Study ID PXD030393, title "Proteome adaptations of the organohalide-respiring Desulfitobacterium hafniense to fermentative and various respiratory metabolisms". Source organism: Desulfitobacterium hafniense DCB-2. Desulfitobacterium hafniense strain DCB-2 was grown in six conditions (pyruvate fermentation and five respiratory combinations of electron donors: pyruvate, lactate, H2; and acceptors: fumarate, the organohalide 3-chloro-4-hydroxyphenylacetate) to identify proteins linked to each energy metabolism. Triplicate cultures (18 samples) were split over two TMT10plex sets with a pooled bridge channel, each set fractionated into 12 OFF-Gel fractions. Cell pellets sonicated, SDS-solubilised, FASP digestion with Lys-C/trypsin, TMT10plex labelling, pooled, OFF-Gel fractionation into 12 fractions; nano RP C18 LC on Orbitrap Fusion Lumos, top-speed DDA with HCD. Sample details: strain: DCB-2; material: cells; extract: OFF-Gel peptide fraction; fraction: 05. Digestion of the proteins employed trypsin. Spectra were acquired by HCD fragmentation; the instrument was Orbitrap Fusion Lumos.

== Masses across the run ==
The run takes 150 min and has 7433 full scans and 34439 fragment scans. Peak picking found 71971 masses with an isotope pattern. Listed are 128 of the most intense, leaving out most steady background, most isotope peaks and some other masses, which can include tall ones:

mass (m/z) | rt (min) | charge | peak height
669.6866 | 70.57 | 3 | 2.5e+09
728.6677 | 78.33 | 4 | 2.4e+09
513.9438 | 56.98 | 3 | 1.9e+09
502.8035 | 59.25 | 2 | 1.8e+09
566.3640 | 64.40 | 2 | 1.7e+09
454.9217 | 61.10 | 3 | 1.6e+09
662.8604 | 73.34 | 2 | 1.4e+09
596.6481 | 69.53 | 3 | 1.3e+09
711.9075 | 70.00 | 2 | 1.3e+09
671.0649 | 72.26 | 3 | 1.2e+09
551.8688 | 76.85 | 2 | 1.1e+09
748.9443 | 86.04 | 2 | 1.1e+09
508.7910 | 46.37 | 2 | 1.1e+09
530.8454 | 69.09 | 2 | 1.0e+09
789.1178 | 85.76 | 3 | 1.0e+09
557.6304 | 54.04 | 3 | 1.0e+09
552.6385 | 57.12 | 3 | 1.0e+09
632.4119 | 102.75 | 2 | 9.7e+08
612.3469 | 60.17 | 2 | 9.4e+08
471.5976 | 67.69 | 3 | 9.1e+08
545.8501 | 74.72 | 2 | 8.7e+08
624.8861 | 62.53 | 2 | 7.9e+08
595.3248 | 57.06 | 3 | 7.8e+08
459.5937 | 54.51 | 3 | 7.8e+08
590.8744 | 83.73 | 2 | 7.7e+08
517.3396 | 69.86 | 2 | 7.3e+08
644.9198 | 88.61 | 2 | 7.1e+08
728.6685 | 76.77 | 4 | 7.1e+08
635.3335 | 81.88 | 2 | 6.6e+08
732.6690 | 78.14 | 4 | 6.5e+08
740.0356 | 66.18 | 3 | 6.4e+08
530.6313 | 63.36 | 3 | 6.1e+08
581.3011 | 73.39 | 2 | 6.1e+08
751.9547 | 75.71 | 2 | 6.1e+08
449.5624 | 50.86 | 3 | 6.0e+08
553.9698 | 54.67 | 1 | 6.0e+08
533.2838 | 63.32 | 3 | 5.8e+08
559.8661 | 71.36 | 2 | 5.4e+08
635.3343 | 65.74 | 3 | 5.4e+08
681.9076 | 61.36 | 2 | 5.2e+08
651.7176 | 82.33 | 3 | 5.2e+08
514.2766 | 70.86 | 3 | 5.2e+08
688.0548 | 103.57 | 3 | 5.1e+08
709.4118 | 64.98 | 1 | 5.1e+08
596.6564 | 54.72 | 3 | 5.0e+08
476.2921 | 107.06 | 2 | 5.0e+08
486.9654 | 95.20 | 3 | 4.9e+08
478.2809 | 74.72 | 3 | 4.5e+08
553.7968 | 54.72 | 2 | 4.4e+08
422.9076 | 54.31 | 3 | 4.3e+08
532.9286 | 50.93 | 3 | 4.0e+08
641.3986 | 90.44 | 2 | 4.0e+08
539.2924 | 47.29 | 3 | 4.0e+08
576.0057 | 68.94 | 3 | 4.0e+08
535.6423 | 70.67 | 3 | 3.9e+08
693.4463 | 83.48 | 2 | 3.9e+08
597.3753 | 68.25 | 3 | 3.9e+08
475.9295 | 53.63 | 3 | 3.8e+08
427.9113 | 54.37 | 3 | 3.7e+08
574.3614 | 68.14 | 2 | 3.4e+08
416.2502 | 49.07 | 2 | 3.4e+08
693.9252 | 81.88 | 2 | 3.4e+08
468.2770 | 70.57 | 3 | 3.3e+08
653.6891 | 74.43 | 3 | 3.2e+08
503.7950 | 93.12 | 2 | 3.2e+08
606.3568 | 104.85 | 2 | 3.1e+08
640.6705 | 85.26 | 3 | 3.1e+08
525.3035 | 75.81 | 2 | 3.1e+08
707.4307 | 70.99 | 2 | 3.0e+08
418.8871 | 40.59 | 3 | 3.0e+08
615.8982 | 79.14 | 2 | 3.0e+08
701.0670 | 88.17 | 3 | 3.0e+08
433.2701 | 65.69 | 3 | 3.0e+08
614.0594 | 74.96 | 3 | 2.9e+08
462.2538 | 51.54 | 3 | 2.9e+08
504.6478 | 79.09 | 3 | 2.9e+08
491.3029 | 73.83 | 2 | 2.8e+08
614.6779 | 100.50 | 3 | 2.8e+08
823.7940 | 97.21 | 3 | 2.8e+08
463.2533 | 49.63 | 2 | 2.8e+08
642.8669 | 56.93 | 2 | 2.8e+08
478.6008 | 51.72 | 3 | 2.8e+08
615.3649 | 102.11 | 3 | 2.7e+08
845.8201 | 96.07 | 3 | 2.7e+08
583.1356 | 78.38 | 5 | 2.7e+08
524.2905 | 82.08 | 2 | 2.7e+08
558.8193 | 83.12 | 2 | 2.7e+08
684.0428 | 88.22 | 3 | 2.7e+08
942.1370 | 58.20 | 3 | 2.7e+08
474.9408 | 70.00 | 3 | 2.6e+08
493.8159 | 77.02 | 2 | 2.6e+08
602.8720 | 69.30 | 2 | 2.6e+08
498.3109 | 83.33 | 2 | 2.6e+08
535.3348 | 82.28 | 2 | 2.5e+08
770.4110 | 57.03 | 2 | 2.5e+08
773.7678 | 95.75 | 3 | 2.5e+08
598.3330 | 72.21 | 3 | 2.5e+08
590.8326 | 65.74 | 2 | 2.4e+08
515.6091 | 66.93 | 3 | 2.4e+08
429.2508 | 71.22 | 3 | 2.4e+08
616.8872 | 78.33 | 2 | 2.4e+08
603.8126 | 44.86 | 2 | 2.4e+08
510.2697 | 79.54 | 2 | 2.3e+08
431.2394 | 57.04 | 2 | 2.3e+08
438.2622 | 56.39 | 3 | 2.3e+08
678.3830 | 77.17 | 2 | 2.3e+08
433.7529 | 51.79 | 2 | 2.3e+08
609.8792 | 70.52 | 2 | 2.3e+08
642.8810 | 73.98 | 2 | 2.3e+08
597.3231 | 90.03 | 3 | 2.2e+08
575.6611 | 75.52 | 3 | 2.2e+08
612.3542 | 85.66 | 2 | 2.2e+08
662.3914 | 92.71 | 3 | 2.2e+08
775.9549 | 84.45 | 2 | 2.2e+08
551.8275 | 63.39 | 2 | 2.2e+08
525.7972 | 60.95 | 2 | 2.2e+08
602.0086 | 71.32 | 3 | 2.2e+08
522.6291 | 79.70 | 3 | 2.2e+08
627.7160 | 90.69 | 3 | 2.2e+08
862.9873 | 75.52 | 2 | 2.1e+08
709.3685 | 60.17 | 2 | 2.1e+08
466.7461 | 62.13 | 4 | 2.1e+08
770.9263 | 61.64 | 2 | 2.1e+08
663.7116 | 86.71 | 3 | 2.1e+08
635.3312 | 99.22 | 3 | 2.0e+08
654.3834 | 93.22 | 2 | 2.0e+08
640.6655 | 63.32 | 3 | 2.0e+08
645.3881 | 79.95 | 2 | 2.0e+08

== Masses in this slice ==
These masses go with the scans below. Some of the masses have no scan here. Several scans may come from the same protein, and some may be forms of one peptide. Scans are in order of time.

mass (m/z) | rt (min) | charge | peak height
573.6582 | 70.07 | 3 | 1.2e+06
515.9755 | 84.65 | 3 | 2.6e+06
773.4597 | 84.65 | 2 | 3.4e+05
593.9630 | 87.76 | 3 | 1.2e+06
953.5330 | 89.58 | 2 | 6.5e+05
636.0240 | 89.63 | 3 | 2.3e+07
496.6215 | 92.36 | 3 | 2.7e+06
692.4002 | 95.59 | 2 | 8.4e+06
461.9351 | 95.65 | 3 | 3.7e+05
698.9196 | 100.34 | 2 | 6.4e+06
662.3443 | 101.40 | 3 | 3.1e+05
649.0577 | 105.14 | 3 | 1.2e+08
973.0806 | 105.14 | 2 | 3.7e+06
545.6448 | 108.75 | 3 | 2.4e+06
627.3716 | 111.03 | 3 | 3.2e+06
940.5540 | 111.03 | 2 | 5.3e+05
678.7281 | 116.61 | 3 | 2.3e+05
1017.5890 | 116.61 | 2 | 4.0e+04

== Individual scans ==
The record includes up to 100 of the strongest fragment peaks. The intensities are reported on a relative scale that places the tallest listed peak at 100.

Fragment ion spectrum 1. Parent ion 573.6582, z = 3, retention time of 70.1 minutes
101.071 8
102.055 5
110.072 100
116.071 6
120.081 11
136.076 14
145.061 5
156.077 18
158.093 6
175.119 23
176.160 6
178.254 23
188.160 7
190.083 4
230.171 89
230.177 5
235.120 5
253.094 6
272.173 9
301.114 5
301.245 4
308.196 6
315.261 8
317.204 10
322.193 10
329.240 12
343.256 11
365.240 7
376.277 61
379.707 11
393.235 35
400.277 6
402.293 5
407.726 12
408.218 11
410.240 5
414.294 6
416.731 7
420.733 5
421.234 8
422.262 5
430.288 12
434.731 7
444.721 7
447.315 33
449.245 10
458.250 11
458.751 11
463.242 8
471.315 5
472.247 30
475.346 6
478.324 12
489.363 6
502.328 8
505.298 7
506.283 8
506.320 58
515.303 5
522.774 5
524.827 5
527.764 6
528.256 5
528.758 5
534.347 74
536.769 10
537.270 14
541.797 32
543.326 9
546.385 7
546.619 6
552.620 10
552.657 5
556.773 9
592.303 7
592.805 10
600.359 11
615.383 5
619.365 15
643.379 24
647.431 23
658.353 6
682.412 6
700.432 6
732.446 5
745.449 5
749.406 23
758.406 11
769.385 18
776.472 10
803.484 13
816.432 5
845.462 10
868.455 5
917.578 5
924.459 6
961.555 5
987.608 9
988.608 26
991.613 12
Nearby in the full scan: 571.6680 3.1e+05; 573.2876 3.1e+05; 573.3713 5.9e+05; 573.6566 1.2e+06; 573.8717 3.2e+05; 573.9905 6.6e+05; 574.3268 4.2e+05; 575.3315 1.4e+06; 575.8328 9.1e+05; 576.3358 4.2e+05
Proposed peptides:
1) (tmt)-YIHN(deam)GQEISAK(tmt) 99%
Peak labels:
101.071	immonium Q
102.055	immonium E
110.072	immonium H
136.076	immonium Y
230.171	whole tag
253.094	int. HN(deam)
301.114	int. N(deam)GQ
322.193	b3++
365.240	a1+
376.277	y1+
379.707	b4++
393.235	b1+
408.218	b5++
430.288	y2-NH3+
447.315	y2+
463.242	b6-H2O++
472.247	b6++
478.324	a2+
506.320	b2+
527.764	b7-H2O++
528.256	b7-NH3++
528.758	b7-NH3++ isotope
534.347	y3+
536.769	b7++
615.383	a3+
643.379	b3+
647.431	y4+
758.406	b4+
776.472	y5+
961.555	y7+

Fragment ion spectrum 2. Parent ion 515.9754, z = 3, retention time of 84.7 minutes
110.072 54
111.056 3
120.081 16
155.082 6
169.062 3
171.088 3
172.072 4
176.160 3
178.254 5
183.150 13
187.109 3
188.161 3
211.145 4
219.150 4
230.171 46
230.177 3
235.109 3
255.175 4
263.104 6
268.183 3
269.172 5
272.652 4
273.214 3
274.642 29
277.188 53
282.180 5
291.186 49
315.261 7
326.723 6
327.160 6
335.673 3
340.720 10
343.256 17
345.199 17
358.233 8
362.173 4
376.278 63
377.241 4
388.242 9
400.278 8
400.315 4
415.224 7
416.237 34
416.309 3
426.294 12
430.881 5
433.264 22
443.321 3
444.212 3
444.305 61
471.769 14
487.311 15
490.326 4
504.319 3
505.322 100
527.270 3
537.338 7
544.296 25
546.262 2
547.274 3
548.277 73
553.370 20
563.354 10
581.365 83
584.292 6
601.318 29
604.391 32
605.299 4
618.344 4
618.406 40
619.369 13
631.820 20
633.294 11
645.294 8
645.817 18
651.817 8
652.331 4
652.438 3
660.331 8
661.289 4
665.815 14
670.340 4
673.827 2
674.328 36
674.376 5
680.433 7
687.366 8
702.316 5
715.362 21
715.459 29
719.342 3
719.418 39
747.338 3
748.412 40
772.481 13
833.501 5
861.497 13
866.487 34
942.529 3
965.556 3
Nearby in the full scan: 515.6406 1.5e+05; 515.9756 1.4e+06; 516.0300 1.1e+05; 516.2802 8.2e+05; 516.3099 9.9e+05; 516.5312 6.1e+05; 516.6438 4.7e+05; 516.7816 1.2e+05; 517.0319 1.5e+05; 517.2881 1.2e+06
Proposed peptides:
1) (tmt)-ITHVFDVEK(tmt) 99%
Peak labels:
110.072	immonium H
120.081	immonium F
230.171	whole tag
235.109	int. FD-CO
263.104	int. FD
282.180	b3-H2O++
291.186	b3++
315.261	a1+
340.720	b4++
343.256	b1+
362.173	int. VFD
376.278	y1+
416.309	a2+
426.294	b2-H2O+
444.305	b2+
471.769	b6++
487.311	y2-H2O+
505.322	y2+
553.370	a3+
563.354	b3-H2O+
581.365	b3+
604.391	y3+
652.438	a4+
680.433	b4+
719.418	y4+
866.487	y5+
942.529	b6+
965.556	y6+

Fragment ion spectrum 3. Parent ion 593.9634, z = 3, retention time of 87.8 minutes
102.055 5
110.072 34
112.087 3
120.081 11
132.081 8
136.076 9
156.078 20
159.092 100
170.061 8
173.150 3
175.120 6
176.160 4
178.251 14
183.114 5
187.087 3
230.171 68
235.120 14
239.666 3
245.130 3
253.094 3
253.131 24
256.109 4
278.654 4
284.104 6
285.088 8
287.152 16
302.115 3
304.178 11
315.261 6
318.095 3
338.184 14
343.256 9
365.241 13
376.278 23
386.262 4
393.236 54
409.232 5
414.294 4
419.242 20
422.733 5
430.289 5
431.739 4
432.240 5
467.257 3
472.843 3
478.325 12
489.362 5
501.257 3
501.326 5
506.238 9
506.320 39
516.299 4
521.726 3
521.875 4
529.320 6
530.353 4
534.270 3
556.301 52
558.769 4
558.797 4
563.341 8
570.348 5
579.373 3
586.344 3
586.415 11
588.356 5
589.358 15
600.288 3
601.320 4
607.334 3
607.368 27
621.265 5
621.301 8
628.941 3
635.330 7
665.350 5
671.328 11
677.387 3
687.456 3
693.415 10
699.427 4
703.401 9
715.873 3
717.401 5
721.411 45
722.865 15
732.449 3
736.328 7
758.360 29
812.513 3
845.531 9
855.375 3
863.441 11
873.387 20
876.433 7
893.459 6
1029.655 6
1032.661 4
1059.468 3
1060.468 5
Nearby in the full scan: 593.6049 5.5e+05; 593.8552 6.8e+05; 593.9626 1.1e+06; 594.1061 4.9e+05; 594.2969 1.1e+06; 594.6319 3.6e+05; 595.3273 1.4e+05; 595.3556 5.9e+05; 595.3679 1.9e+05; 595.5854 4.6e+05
Proposed peptides:
1) (tmt)-YITNWDSDFRPH 99%
Peak labels:
110.072	immonium H
112.087	immonium R-NH3
120.081	immonium F
136.076	immonium Y
156.078	y1+
159.092	immonium W
230.171	whole tag
235.120	y2-H2O+
253.131	y2+
278.654	y4++
302.115	int. WD
304.178	int. FR
318.095	int. DSD
365.241	a1+
393.236	b1+
409.232	y3+
478.325	a2+
506.238	int. SDFR
506.320	b2+
521.726	y8-NH3++
556.301	y4+
579.373	a3+
589.358	b3-H2O+
607.368	b3+
671.328	y5+
693.415	a4+
703.401	b4-H2O+
721.411	b4+
758.360	y6+
855.375	y7-H2O+
873.387	y7+
1059.468	y8+

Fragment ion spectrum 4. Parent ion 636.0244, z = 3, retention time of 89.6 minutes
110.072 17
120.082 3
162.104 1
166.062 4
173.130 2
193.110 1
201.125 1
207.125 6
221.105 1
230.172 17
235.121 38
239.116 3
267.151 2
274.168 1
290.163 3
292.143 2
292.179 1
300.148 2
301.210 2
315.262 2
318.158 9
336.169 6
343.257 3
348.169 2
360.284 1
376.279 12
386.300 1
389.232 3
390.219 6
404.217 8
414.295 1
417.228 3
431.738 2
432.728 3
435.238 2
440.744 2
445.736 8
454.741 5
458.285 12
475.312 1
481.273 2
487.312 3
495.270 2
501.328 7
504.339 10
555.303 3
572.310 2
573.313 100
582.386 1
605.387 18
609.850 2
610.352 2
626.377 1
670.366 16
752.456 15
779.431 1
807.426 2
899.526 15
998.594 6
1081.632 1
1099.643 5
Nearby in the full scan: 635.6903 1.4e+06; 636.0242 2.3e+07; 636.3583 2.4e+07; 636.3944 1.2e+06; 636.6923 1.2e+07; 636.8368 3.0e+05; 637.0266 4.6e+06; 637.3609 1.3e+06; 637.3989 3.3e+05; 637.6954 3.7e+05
Proposed peptides:
1) (tmt)-LDDPHTVFFTQK(tmt) 99%
Peak labels:
110.072	immonium H
120.082	immonium F
173.130	int. TV-CO
201.125	int. TV
207.125	int. PH-CO
221.105	int. HT-H2O
230.172	whole tag
235.121	int. PH
239.116	int. HT
315.262	a1+
318.158	int. PHT-H2O
336.169	int. PHT
343.257	b1+
376.279	y1+
404.217	b5++
435.238	int. PHTV
445.736	b6-H2O++
454.741	b6++
458.285	b2+
487.312	y2-NH3+
495.270	b7-H2O++
504.339	y2+
555.303	b3-H2O+
573.313	b3+
605.387	y3+
609.850	y8-H2O++
610.352	y8-H2O++ isotope
670.366	b4+
752.456	y4+
779.431	a5+
807.426	b5+
899.526	y5+
998.594	y6+
1081.632	y7-H2O+
1099.643	y7+

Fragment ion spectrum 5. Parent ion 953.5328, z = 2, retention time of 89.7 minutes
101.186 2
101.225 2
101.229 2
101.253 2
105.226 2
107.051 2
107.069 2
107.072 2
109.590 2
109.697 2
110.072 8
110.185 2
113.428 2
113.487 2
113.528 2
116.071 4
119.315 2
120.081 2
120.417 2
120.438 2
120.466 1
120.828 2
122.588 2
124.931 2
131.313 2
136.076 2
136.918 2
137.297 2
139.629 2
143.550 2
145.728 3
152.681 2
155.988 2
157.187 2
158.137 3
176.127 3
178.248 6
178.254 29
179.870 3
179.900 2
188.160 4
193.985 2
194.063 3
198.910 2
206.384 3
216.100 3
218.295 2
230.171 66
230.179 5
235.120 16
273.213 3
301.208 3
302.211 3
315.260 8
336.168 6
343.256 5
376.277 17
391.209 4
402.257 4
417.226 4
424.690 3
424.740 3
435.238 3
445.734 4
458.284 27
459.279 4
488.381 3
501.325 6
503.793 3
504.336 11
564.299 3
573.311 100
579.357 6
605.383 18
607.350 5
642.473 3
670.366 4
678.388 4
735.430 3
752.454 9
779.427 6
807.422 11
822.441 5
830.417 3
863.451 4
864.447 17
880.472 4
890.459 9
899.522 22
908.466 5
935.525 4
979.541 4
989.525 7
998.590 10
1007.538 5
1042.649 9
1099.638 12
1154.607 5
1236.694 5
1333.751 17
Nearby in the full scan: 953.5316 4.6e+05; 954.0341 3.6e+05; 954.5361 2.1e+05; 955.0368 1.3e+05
The same neutral mass as scan 4, at another charge and at about the same time. Shared peaks include that scan's b5+, y1+, y2+, y3+, y4+, y5+, y6+ and y7+.
Proposed peptides:
1) (tmt)-LDDPHTVFFTQK(tmt) 99%
Peak labels:
110.072	immonium H
120.081	immonium F
230.171	whole tag
235.120	int. PH
315.260	a1+
336.168	int. PHT
343.256	b1+
376.277	y1+
435.238	int. PHTV
445.734	b6-H2O++
458.284	b2+
504.336	y2+
573.311	b3+
605.383	y3+
670.366	b4+
735.430	y4-NH3+
752.454	y4+
779.427	a5+
807.422	b5+
880.472	a6+
890.459	b6-H2O+
899.522	y5+
908.466	b6+
979.541	a7+
989.525	b7-H2O+
998.590	y6+
1007.538	b7+
1099.638	y7+
1154.607	b8+
1236.694	y8+
1333.751	y9+

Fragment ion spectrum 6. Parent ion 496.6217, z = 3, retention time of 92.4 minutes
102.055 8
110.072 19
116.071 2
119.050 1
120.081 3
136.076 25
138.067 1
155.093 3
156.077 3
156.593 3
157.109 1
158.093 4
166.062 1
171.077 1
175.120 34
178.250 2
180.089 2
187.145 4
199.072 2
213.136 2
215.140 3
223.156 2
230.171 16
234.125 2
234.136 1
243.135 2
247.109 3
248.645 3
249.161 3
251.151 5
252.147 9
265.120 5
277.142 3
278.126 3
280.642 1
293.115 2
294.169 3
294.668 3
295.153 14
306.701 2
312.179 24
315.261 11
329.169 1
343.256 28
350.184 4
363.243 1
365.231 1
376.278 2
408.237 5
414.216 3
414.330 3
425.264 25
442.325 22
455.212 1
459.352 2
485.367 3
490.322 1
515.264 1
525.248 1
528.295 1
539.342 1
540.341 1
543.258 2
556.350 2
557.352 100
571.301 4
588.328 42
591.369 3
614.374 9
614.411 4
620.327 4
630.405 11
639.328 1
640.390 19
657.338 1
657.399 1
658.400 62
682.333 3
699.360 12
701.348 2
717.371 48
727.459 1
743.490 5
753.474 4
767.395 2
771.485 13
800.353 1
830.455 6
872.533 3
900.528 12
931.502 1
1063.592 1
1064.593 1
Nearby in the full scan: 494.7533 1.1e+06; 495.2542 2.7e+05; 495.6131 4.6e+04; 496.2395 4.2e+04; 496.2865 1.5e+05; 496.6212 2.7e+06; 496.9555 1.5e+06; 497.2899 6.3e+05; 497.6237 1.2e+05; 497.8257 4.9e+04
Proposed peptides:
1) (tmt)-IVDTLEYLHR 99%
Peak labels:
102.055	immonium E
110.072	immonium H
136.076	immonium Y
156.593	y2++
157.109	y1-H2O+
158.093	y1-NH3+
175.120	y1+
187.145	int. TL-CO
213.136	y3++
215.140	int. TL
223.156	int. LH-CO
230.171	whole tag
243.135	int. LE
251.151	int. LH
265.120	int. EY-CO
293.115	int. EY
294.169	y2-H2O+
294.668	y4++
295.153	y2-NH3+
312.179	y2+
315.261	a1+
343.256	b1+
350.184	y5-H2O++
408.237	y3-NH3+
414.216	int. YLH
414.330	a2+
425.264	y3+
442.325	b2+
539.342	b3-H2O+
543.258	int. EYLH
557.352	b3+
571.301	y4-NH3+
588.328	y4+
630.405	a4+
640.390	b4-H2O+
658.400	b4+
699.360	y5-H2O+
717.371	y5+
743.490	a5+
753.474	b5-H2O+
771.485	b5+
830.455	y6+
872.533	a6+
900.528	b6+
931.502	y7+
1063.592	b7+
1064.593	b7+ isotope

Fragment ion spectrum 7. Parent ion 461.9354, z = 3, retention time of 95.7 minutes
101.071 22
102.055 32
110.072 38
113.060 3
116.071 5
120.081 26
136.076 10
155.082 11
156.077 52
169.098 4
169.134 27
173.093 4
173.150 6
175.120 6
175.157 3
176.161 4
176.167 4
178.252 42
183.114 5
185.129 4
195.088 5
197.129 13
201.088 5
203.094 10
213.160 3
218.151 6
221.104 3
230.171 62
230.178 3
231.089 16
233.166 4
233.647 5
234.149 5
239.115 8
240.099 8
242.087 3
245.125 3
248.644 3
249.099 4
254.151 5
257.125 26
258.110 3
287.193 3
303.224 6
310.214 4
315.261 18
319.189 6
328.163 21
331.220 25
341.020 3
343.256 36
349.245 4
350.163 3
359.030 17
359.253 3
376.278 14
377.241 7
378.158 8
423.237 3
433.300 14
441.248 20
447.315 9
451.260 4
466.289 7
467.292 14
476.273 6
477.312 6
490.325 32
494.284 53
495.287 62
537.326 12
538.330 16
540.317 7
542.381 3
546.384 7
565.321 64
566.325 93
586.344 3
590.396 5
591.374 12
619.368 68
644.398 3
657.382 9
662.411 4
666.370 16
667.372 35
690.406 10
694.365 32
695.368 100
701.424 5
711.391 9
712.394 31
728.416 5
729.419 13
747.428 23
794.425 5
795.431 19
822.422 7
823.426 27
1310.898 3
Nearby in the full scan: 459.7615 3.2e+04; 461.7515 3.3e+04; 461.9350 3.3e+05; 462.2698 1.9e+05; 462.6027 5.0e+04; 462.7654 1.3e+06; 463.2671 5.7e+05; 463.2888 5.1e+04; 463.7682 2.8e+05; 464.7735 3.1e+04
Proposed peptides:
1) (tmt)-IFEAGPVIATH 99%
Peak labels:
102.055	immonium E
110.072	immonium H
120.081	immonium F
156.077	y1+
230.171	whole tag
239.115	y2-H2O+
240.099	int. EAG-H2O
254.151	int. GPV
257.125	y2+
258.110	int. EAG
310.214	int. PVI
315.261	a1+
319.189	y6++
328.163	y3+
343.256	b1+
423.237	y4-H2O+
441.248	y4+
490.325	b2+
540.317	y5+
591.374	a3+
619.368	b3+
662.411	a4+
690.406	b4+
729.419	b5-H2O+
747.428	b5+

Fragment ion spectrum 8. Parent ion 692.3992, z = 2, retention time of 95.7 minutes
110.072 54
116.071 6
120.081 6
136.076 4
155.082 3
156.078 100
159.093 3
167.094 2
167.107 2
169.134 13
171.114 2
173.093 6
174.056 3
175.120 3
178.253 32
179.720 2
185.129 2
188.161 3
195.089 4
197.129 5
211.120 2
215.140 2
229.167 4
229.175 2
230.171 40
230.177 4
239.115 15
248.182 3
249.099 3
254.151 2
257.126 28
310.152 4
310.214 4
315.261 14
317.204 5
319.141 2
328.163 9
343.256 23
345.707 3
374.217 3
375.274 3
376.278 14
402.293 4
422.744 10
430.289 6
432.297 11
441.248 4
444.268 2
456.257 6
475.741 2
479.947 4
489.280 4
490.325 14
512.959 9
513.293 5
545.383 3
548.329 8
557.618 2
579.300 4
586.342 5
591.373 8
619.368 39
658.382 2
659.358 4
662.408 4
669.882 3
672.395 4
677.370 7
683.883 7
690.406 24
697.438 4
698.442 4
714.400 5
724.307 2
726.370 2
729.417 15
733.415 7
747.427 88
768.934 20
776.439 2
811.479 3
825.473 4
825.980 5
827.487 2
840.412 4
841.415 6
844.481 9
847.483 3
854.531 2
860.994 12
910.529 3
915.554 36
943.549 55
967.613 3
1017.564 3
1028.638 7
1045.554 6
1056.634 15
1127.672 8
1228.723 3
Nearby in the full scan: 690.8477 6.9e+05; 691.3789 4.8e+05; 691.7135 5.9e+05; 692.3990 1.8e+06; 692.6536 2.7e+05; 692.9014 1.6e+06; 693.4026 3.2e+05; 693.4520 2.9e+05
The same neutral mass as scan 7, at another charge and at about the same time. Shared peaks include scan 7's b2+, b3+, b4+, b5+, y1+, y2+, y3+ and y4+.
Proposed peptides:
1) (tmt)-IFEAGPVIATH 99%
Peak labels:
110.072	immonium H
120.081	immonium F
155.082	int. GP
156.078	y1+
169.134	int. PV-CO
173.093	int. AT
185.129	int. IA
197.129	int. PV
230.171	whole tag
239.115	y2-H2O+
254.151	int. GPV
257.126	y2+
310.152	y3-H2O+
310.214	int. PVI
315.261	a1+
328.163	y3+
343.256	b1+
374.217	y8-H2O++
441.248	y4+
490.325	b2+
591.373	a3+
619.368	b3+
662.408	a4+
672.395	b4-H2O+
683.883	precursor-NH3++
690.406	b4+
729.417	b5-H2O+
747.427	b5+
844.481	b6+
915.554	a7+
943.549	b7+
1028.638	a8+
1056.634	b8+
1127.672	b9+
1228.723	b10+

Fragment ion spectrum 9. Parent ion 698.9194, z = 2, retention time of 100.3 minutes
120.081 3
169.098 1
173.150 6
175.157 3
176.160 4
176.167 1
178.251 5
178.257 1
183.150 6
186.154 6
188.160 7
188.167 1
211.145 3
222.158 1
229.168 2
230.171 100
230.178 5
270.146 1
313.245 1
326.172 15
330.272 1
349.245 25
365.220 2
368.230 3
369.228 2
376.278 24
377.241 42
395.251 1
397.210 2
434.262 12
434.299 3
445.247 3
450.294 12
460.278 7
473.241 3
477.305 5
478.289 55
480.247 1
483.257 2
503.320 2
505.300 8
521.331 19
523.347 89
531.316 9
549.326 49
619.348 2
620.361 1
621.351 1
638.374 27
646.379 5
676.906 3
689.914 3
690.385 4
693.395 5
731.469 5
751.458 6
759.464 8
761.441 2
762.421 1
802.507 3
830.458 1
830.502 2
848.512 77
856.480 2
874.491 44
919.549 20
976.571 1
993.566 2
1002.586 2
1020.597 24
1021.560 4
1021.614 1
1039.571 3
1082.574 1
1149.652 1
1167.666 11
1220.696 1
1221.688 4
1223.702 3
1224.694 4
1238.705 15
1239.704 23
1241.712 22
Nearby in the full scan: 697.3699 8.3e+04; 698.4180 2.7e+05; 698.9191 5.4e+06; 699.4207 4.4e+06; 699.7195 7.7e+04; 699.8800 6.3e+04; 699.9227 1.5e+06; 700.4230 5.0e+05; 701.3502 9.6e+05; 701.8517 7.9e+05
Proposed peptides:
1) (tmt)-FTAPIDFK(tmt) 99%
Peak labels:
120.081	immonium F
169.098	int. AP
183.150	int. PI-CO
211.145	int. PI
230.171	whole tag
270.146	int. TAP
326.172	int. PID
349.245	a1+
376.278	y1+
377.241	b1+
397.210	int. APID
450.294	a2+
460.278	y6++
473.241	int. PIDF
478.289	b2+
521.331	a3+
523.347	y2+
531.316	b3-H2O+
549.326	b3+
620.361	y3-H2O+
621.351	y3-NH3+
638.374	y3+
646.379	b4+
689.914	precursor-H2O++
731.469	a5+
751.458	y4+
759.464	b5+
830.502	y5-H2O+
848.512	y5+
856.480	b6-H2O+
874.491	b6+
919.549	y6+
993.566	a7+
1002.586	y7-H2O+
1020.597	y7+
1021.560	b7+

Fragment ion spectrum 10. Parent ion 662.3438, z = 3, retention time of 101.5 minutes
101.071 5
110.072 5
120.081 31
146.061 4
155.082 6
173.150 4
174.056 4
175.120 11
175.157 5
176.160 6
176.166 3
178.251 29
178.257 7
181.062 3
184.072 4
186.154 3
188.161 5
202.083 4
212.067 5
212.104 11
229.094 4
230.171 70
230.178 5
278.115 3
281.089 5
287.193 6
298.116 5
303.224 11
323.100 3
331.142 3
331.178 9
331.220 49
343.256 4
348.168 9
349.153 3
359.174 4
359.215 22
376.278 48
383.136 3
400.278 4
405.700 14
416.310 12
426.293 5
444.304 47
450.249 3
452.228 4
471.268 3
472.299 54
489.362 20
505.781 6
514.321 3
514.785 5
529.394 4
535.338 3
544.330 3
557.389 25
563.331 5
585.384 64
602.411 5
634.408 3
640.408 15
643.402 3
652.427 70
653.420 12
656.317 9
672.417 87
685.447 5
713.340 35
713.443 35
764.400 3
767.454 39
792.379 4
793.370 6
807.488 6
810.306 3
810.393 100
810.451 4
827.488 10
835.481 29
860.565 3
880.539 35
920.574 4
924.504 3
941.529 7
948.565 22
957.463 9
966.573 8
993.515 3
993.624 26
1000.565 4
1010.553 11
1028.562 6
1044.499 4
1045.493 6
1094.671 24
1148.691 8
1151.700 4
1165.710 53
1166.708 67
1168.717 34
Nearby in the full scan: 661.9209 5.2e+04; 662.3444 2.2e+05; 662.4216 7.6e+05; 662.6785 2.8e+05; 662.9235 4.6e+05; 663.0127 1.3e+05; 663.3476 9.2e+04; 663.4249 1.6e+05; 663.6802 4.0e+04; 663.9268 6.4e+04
Proposed peptides:
1) (tmt)-ELIQNNSFPGGFSW(kyn)R 90%
Peak labels:
101.071	immonium Q
120.081	immonium F
175.120	y1+
212.104	int. PGG
230.171	whole tag
331.142	int. NSF-H2O
331.220	a1+
348.168	y2-NH3+
349.153	int. NSF
359.174	int. FPGG
359.215	b1+
405.700	y7++
444.304	a2+
452.228	y3+
472.299	b2+
557.389	a3+
585.384	b3+
656.317	y5+
685.447	a4+
713.340	y6+
713.443	b4+
792.379	y7-H2O+
793.370	y7-NH3+
810.393	y7+
827.488	b5+
924.504	b6-NH3+
941.529	b6+
957.463	y8+
1000.565	a7+
1010.553	b7-H2O+
1028.562	b7+
1044.499	y9+

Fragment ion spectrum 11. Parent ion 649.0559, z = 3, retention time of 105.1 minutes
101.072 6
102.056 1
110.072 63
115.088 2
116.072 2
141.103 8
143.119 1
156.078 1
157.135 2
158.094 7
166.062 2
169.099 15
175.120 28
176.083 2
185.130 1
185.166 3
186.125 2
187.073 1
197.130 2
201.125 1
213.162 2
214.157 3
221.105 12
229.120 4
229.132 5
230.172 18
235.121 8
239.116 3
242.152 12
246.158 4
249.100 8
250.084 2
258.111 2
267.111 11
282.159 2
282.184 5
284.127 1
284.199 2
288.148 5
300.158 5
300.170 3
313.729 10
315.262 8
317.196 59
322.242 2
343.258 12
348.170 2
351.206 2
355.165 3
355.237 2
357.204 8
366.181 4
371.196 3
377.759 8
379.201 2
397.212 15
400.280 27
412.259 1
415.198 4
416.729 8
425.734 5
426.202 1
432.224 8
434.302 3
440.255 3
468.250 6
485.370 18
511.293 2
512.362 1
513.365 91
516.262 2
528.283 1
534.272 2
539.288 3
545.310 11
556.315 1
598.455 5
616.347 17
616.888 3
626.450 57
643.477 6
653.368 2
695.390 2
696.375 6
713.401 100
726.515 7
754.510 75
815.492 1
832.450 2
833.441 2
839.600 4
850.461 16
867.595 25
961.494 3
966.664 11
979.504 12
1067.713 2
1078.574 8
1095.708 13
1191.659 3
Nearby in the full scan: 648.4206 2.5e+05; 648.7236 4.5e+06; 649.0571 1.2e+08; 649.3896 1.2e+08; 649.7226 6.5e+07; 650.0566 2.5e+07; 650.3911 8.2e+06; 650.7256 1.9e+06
Proposed peptides:
1) (tmt)-IGIIQIVEHPALDAAR 99%
Peak labels:
101.072	immonium Q
102.056	immonium E
110.072	immonium H
141.103	int. PA-CO
157.135	int. AL-CO
158.094	y1-NH3+
169.099	int. PA
175.120	y1+
185.130	int. AL
185.166	int. IV-CO
187.073	int. DA
201.125	int. VE-CO
213.162	int. IV
214.157	int. IQ-CO
229.120	int. VE
229.132	y2-NH3+
230.172	whole tag
235.121	int. HP
239.116	int. EH-CO
242.152	int. IQ
246.158	y2+
249.100	int. EH-H2O
258.111	int. DAA
267.111	int. EH
282.184	int. PAL
284.199	int. GII
300.158	int. ALD
300.170	y3-NH3+
315.262	a1+
317.196	y3+
343.258	b1+
348.170	int. VEH-H2O
355.237	int. IIQ
357.204	y7++
366.181	int. VEH
371.196	int. ALDA
397.212	int. PALD
400.280	b2+
412.259	int. GIIQ
415.198	y4-NH3+
416.729	y8-H2O++
425.734	y8++
432.224	y4+
468.250	int. PALDA
485.370	a3+
513.365	b3+
528.283	y5-NH3+
539.288	int. PALDAA
545.310	y5+
598.455	a4+
616.347	y6+
616.888	b9++
626.450	b4+
695.390	y7-H2O+
696.375	y7-NH3+
713.401	y7+
726.515	a5+
754.510	b5+
832.450	y8-H2O+
833.441	y8-NH3+
839.600	a6+
850.461	y8+
867.595	b6+
961.494	y9-H2O+
966.664	b7+
979.504	y9+
1067.713	a8+
1078.574	y10+
1095.708	b8+
1191.659	y11+

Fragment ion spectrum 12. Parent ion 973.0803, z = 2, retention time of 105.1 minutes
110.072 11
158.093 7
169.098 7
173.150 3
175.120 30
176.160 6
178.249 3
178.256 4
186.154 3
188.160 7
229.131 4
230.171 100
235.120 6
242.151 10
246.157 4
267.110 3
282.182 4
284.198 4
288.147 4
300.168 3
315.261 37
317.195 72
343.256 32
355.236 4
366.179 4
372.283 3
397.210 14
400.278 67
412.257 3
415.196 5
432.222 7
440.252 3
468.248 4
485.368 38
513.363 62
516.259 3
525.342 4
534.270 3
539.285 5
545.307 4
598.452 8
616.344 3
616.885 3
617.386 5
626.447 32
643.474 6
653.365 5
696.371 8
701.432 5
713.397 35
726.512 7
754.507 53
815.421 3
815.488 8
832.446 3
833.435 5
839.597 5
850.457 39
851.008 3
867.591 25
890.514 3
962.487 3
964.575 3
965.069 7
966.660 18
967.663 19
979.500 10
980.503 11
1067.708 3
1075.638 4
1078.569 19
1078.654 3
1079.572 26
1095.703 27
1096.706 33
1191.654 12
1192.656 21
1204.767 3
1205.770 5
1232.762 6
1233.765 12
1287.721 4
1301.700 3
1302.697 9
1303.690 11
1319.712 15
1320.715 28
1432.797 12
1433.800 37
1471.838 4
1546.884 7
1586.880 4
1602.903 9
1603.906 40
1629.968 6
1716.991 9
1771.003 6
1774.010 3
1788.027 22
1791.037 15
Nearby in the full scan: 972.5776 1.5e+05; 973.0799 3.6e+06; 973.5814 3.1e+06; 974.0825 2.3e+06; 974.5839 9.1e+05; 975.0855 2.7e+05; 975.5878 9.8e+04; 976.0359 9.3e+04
Same neutral mass as scan 11, at another charge and at about the same time. The peaks in common include that scan's y4+, y5+, y6+, y7+, y8+, y9+, y10+ and y11+.
Proposed peptides:
1) (tmt)-IGIIQIVEHPALDAAR 99%
Peak labels:
110.072	immonium H
158.093	y1-NH3+
169.098	int. PA
175.120	y1+
229.131	y2-NH3+
230.171	whole tag
235.120	int. HP
242.151	int. IQ
246.157	y2+
267.110	int. EH
282.182	int. PAL
284.198	int. GII
300.168	y3-NH3+
315.261	a1+
317.195	y3+
343.256	b1+
355.236	int. IIQ
366.179	int. VEH
372.283	a2+
397.210	int. PALD
400.278	b2+
412.257	int. GIIQ
415.196	y4-NH3+
432.222	y4+
468.248	int. PALDA
485.368	a3+
513.363	b3+
539.285	int. PALDAA
545.307	y5+
598.452	a4+
616.344	y6+
616.885	b9++
626.447	b4+
696.371	y7-NH3+
713.397	y7+
726.512	a5+
754.507	b5+
832.446	y8-H2O+
833.435	y8-NH3+
839.597	a6+
850.457	y8+
867.591	b6+
964.575	precursor-NH3++
965.069	precursor-NH3++ isotope
966.660	b7+
967.663	b7+ isotope
979.500	y9+
980.503	y9+ isotope
1067.708	a8+
1078.569	y10+
1095.703	b8+
1096.706	b8+ isotope
1191.654	y11+
1204.767	a9+
1205.770	a9+ isotope
1232.762	b9+
1301.700	y12-H2O+
1302.697	y12-NH3+
1303.690	y12-NH3+ isotope
1319.712	y12+
1432.797	y13+
1602.903	y15+

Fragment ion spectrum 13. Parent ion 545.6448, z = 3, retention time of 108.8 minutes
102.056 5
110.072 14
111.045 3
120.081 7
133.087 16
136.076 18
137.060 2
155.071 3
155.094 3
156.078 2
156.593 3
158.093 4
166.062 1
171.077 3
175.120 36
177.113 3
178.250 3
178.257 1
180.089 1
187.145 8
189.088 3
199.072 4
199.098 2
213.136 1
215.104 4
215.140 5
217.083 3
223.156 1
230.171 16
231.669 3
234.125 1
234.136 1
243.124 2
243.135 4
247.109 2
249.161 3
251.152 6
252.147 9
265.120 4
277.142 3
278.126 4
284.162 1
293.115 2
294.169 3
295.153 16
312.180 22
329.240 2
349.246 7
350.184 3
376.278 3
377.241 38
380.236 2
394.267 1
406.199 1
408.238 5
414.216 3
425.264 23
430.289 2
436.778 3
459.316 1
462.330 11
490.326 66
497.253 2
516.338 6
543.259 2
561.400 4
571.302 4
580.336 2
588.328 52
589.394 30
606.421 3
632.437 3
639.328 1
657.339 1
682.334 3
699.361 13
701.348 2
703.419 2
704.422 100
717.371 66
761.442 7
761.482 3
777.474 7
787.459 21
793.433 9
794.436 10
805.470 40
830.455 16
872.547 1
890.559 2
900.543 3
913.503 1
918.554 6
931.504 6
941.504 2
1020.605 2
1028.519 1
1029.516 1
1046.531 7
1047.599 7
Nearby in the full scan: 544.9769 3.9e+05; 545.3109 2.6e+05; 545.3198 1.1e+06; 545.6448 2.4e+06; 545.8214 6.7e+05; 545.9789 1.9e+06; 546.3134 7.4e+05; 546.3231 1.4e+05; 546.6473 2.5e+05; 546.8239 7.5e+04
Against scan 6, the neutral mass is about 147.07 Da heavier. Recurring here: that scan's y2+, y2++, y3+, y3++, y4+, y5+, y6+ and y7+. Moved by the same mass: that scan's b1+ to 490.326 (b2+ here), b2+ to 589.394 (b3+ here), b3+ to 704.422 (b4+ here), b4+ to 805.470 (b5+ here), b5+ to 918.554 (b6+ here).
Proposed peptides:
1) (tmt)-FIVDTLEYLHR 99%
Peak labels:
102.056	immonium E
110.072	immonium H
120.081	immonium F
136.076	immonium Y
156.593	y2++
158.093	y1-NH3+
175.120	y1+
187.145	int. TL-CO
189.088	int. DT-CO
199.072	int. DT-H2O
213.136	y3++
215.104	int. VD
215.140	int. TL
217.083	int. DT
223.156	int. LH-CO
230.171	whole tag
243.135	int. LE
251.152	int. LH
265.120	int. EY-CO
293.115	int. EY
294.169	y2-H2O+
295.153	y2-NH3+
312.180	y2+
349.246	a1+
350.184	y5-H2O++
377.241	b1+
406.199	int. LEY
408.238	y3-NH3+
414.216	int. YLH
425.264	y3+
462.330	a2+
490.326	b2+
543.259	int. EYLH
561.400	a3+
571.302	y4-NH3+
588.328	y4+
589.394	b3+
699.361	y5-H2O+
704.422	b4+
717.371	y5+
777.474	a5+
787.459	b5-H2O+
805.470	b5+
830.455	y6+
890.559	a6+
900.543	b6-H2O+
918.554	b6+
931.504	y7+
1028.519	y8-H2O+
1029.516	y8-H2O+ isotope
1046.531	y8+
1047.599	b7+

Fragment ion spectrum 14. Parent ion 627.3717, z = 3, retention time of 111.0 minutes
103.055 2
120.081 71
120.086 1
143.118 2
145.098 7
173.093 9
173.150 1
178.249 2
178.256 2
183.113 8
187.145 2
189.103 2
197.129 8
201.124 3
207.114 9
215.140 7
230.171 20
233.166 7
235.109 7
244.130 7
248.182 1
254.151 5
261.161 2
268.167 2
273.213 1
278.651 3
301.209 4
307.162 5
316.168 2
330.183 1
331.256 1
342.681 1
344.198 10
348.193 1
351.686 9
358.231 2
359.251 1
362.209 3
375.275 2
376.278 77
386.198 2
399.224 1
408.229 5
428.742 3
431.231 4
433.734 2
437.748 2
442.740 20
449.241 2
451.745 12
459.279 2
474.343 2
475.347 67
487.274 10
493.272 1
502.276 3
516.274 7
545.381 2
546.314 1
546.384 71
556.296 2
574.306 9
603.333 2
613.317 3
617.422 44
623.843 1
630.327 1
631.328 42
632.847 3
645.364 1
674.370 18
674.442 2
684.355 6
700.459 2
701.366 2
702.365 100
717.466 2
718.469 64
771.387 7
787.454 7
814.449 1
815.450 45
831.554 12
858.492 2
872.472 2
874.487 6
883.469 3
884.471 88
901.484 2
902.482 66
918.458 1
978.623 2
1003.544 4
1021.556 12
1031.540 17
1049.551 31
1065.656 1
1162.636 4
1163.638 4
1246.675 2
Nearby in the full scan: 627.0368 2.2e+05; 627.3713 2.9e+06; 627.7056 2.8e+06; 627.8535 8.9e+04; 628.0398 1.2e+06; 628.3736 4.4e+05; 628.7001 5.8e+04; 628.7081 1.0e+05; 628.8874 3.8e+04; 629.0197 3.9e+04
Proposed peptides:
1) (tmt)-AGESGALSFITAAVK(tmt) 99%
Peak labels:
120.081	immonium F
145.098	int. TA-CO
173.093	int. TA
183.113	int. LS-H2O
187.145	int. IT-CO
197.129	int. IT-H2O
201.124	int. LS
207.114	int. SF-CO
215.140	int. IT
230.171	whole tag
233.166	int. FI-CO
235.109	int. SF
244.130	int. TAA
261.161	int. FI
273.213	a1+
301.209	b1+
330.183	int. LSF-H2O
344.198	int. FIT-H2O
348.193	int. LSF
358.231	b2+
359.251	y1-NH3+
362.209	int. FIT
376.278	y1+
449.241	int. SFIT
459.279	a3+
475.347	y2+
487.274	b3+
546.314	a4+
546.384	y3+
556.296	b4-H2O+
574.306	b4+
603.333	a5+
613.317	b5-H2O+
617.422	y4+
631.328	b5+
674.370	a6+
684.355	b6-H2O+
700.459	y5-H2O+
702.365	b6+
718.469	y5+
787.454	a7+
815.450	b7+
831.554	y6+
874.487	a8+
884.471	b8-H2O+
902.482	b8+
978.623	y7+
1021.556	a9+
1031.540	b9-H2O+
1049.551	b9+
1065.656	y8+
1162.636	b10+
1163.638	b10+ isotope

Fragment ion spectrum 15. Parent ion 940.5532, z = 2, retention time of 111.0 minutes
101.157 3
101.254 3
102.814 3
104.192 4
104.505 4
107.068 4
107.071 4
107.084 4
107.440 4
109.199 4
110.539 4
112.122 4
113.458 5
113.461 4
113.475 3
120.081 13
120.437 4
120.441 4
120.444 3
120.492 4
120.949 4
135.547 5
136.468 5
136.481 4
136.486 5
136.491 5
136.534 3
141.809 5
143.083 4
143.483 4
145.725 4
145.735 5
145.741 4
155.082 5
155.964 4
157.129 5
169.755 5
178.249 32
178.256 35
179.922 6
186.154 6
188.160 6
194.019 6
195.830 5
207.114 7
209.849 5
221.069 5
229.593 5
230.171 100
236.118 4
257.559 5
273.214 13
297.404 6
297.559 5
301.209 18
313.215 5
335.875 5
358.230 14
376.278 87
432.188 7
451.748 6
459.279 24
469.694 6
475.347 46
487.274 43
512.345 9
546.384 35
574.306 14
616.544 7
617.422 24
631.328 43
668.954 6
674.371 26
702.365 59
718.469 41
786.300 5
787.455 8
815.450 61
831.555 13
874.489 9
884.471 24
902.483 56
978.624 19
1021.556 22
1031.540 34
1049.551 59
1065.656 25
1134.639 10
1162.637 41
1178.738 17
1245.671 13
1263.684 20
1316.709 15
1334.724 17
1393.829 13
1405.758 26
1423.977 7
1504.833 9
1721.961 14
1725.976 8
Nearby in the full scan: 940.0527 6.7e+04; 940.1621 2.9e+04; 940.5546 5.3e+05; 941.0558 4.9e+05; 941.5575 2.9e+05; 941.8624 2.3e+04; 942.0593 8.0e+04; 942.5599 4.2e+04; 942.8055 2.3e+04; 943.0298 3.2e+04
Same neutral mass as scan 14, at another charge and at about the same time. Recurring here: scan 14's y1+, y2+, y3+, y4+, y5+, y6+, y7+ and y8+.
Proposed peptides:
1) (tmt)-AGESGALSFITAAVK(tmt) 99%
Peak labels:
120.081	immonium F
143.083	int. AA
230.171	whole tag
273.214	a1+
301.209	b1+
358.230	b2+
376.278	y1+
459.279	a3+
475.347	y2+
487.274	b3+
546.384	y3+
574.306	b4+
617.422	y4+
631.328	b5+
674.371	a6+
702.365	b6+
718.469	y5+
787.455	a7+
815.450	b7+
831.555	y6+
874.489	a8+
884.471	b8-H2O+
902.483	b8+
978.624	y7+
1021.556	a9+
1031.540	b9-H2O+
1049.551	b9+
1065.656	y8+
1134.639	a10+
1162.637	b10+
1178.738	y9+
1245.671	b11-H2O+
1263.684	b11+
1316.709	b12-H2O+
1334.724	b12+
1393.829	y12+
1405.758	b13+
1504.833	b14+

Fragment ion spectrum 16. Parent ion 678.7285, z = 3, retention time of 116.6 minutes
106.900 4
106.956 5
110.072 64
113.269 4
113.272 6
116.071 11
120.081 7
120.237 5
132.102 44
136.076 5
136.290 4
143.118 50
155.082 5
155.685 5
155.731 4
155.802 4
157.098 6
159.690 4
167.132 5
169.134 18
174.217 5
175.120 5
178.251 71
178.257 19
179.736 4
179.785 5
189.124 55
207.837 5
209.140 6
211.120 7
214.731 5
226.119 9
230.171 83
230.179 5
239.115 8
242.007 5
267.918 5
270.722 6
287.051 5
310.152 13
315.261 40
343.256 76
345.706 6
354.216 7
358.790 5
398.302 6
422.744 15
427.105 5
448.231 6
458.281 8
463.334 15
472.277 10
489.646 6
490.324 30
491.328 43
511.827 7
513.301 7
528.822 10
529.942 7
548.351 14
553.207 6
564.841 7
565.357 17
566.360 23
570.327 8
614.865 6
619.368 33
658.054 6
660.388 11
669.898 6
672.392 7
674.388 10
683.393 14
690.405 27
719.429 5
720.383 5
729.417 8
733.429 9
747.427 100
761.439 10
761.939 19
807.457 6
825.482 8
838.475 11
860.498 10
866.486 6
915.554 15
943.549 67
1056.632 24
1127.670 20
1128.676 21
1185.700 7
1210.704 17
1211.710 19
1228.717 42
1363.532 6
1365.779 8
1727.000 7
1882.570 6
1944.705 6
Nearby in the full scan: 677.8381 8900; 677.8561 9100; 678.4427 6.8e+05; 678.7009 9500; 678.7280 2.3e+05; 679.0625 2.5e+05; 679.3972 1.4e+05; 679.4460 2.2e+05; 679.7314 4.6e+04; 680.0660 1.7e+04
Against scan 7, this peptide measures about 650.38 Da heavier. The peaks in common include scan 7's b1+, b2+, b3+, b4+ and b5+.
Proposed peptides:
1) (tmt)-IFEAGPVIATHVGPGAVGL 99%
Peak labels:
110.072	immonium H
120.081	immonium F
132.102	y1+
155.082	int. GP
157.098	int. VG
189.124	y2+
211.120	int. TH-CO
226.119	int. AGP
230.171	whole tag
239.115	int. TH
310.152	int. ATH
315.261	a1+
343.256	b1+
490.324	b2+
513.301	y6+
570.327	y7+
619.368	b3+
672.392	b4-H2O+
674.388	b11-H2O++
683.393	b11++
690.405	b4+
719.429	a5+
729.417	b5-H2O+
747.427	b5+
761.439	b13++
838.475	b15++
915.554	a7+
943.549	b7+
1056.632	b8+
1127.670	b9+
1128.676	b9+ isotope
1210.704	b10-H2O+
1211.710	b10-H2O+ isotope
1228.717	b10+
1365.779	b11+

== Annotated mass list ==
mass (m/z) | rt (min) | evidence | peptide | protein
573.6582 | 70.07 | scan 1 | (tmt)-YIHN(deam)GQEISAK(tmt) | FAD dependent oxidoreductase (B8FUH4)
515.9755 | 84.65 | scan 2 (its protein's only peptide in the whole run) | (tmt)-ITHVFDVEK(tmt) | ABC transporter related (B8FQX2) (rests on one peptide)
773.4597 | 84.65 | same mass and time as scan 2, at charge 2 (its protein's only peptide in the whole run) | (tmt)-ITHVFDVEK(tmt) | ABC transporter related (B8FQX2) (rests on one peptide)
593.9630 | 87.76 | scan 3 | (tmt)-YITNWDSDFRPH | Peptidoglycan glycosyltransferase (B8FX76)
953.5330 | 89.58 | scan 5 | (tmt)-LDDPHTVFFTQK(tmt) | Carboxyl-terminal protease (B8FVN0)
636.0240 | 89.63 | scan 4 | (tmt)-LDDPHTVFFTQK(tmt) | Carboxyl-terminal protease (B8FVN0)
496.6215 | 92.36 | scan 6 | (tmt)-IVDTLEYLHR | DegV family protein (B8FXA6)
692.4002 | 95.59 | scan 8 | (tmt)-IFEAGPVIATH | DegV family protein (B8FXA6)
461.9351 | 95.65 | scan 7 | (tmt)-IFEAGPVIATH | DegV family protein (B8FXA6)
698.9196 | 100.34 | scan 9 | (tmt)-FTAPIDFK(tmt) | Carboxyl-terminal protease (B8FVN0)
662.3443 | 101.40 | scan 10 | (tmt)-ELIQNNSFPGGFSW(kyn)R | Carboxyl-terminal protease (B8FVN0)
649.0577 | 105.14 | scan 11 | (tmt)-IGIIQIVEHPALDAAR | ABC transporter substrate-binding protein (B8FXD3)
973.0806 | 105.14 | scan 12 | (tmt)-IGIIQIVEHPALDAAR | ABC transporter substrate-binding protein (B8FXD3)
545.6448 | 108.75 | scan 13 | (tmt)-FIVDTLEYLHR | DegV family protein (B8FXA6)
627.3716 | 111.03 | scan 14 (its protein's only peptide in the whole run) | (tmt)-AGESGALSFITAAVK(tmt) | Citrate transporter (B8G252) (rests on one peptide)
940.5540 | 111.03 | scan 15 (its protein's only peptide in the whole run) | (tmt)-AGESGALSFITAAVK(tmt) | Citrate transporter (B8G252) (rests on one peptide)
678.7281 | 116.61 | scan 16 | (tmt)-IFEAGPVIATHVGPGAVGL | DegV family protein (B8FXA6)
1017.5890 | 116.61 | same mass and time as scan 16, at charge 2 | (tmt)-IFEAGPVIATHVGPGAVGL | DegV family protein (B8FXA6)

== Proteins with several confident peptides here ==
- Scans 4, 5, 9 and 10: 3 peptides of Carboxyl-terminal protease (Dhaf_4427, B8FVN0). These scans cover residues 76-87, 416-430 and 473-480 of its 554 residues.
- Scans 6, 7, 8, 13 and 16: 4 peptides of DegV family protein (Dhaf_2801, B8FXA6). These scans cover residues 159-169 and 259-277 of its 284 residues.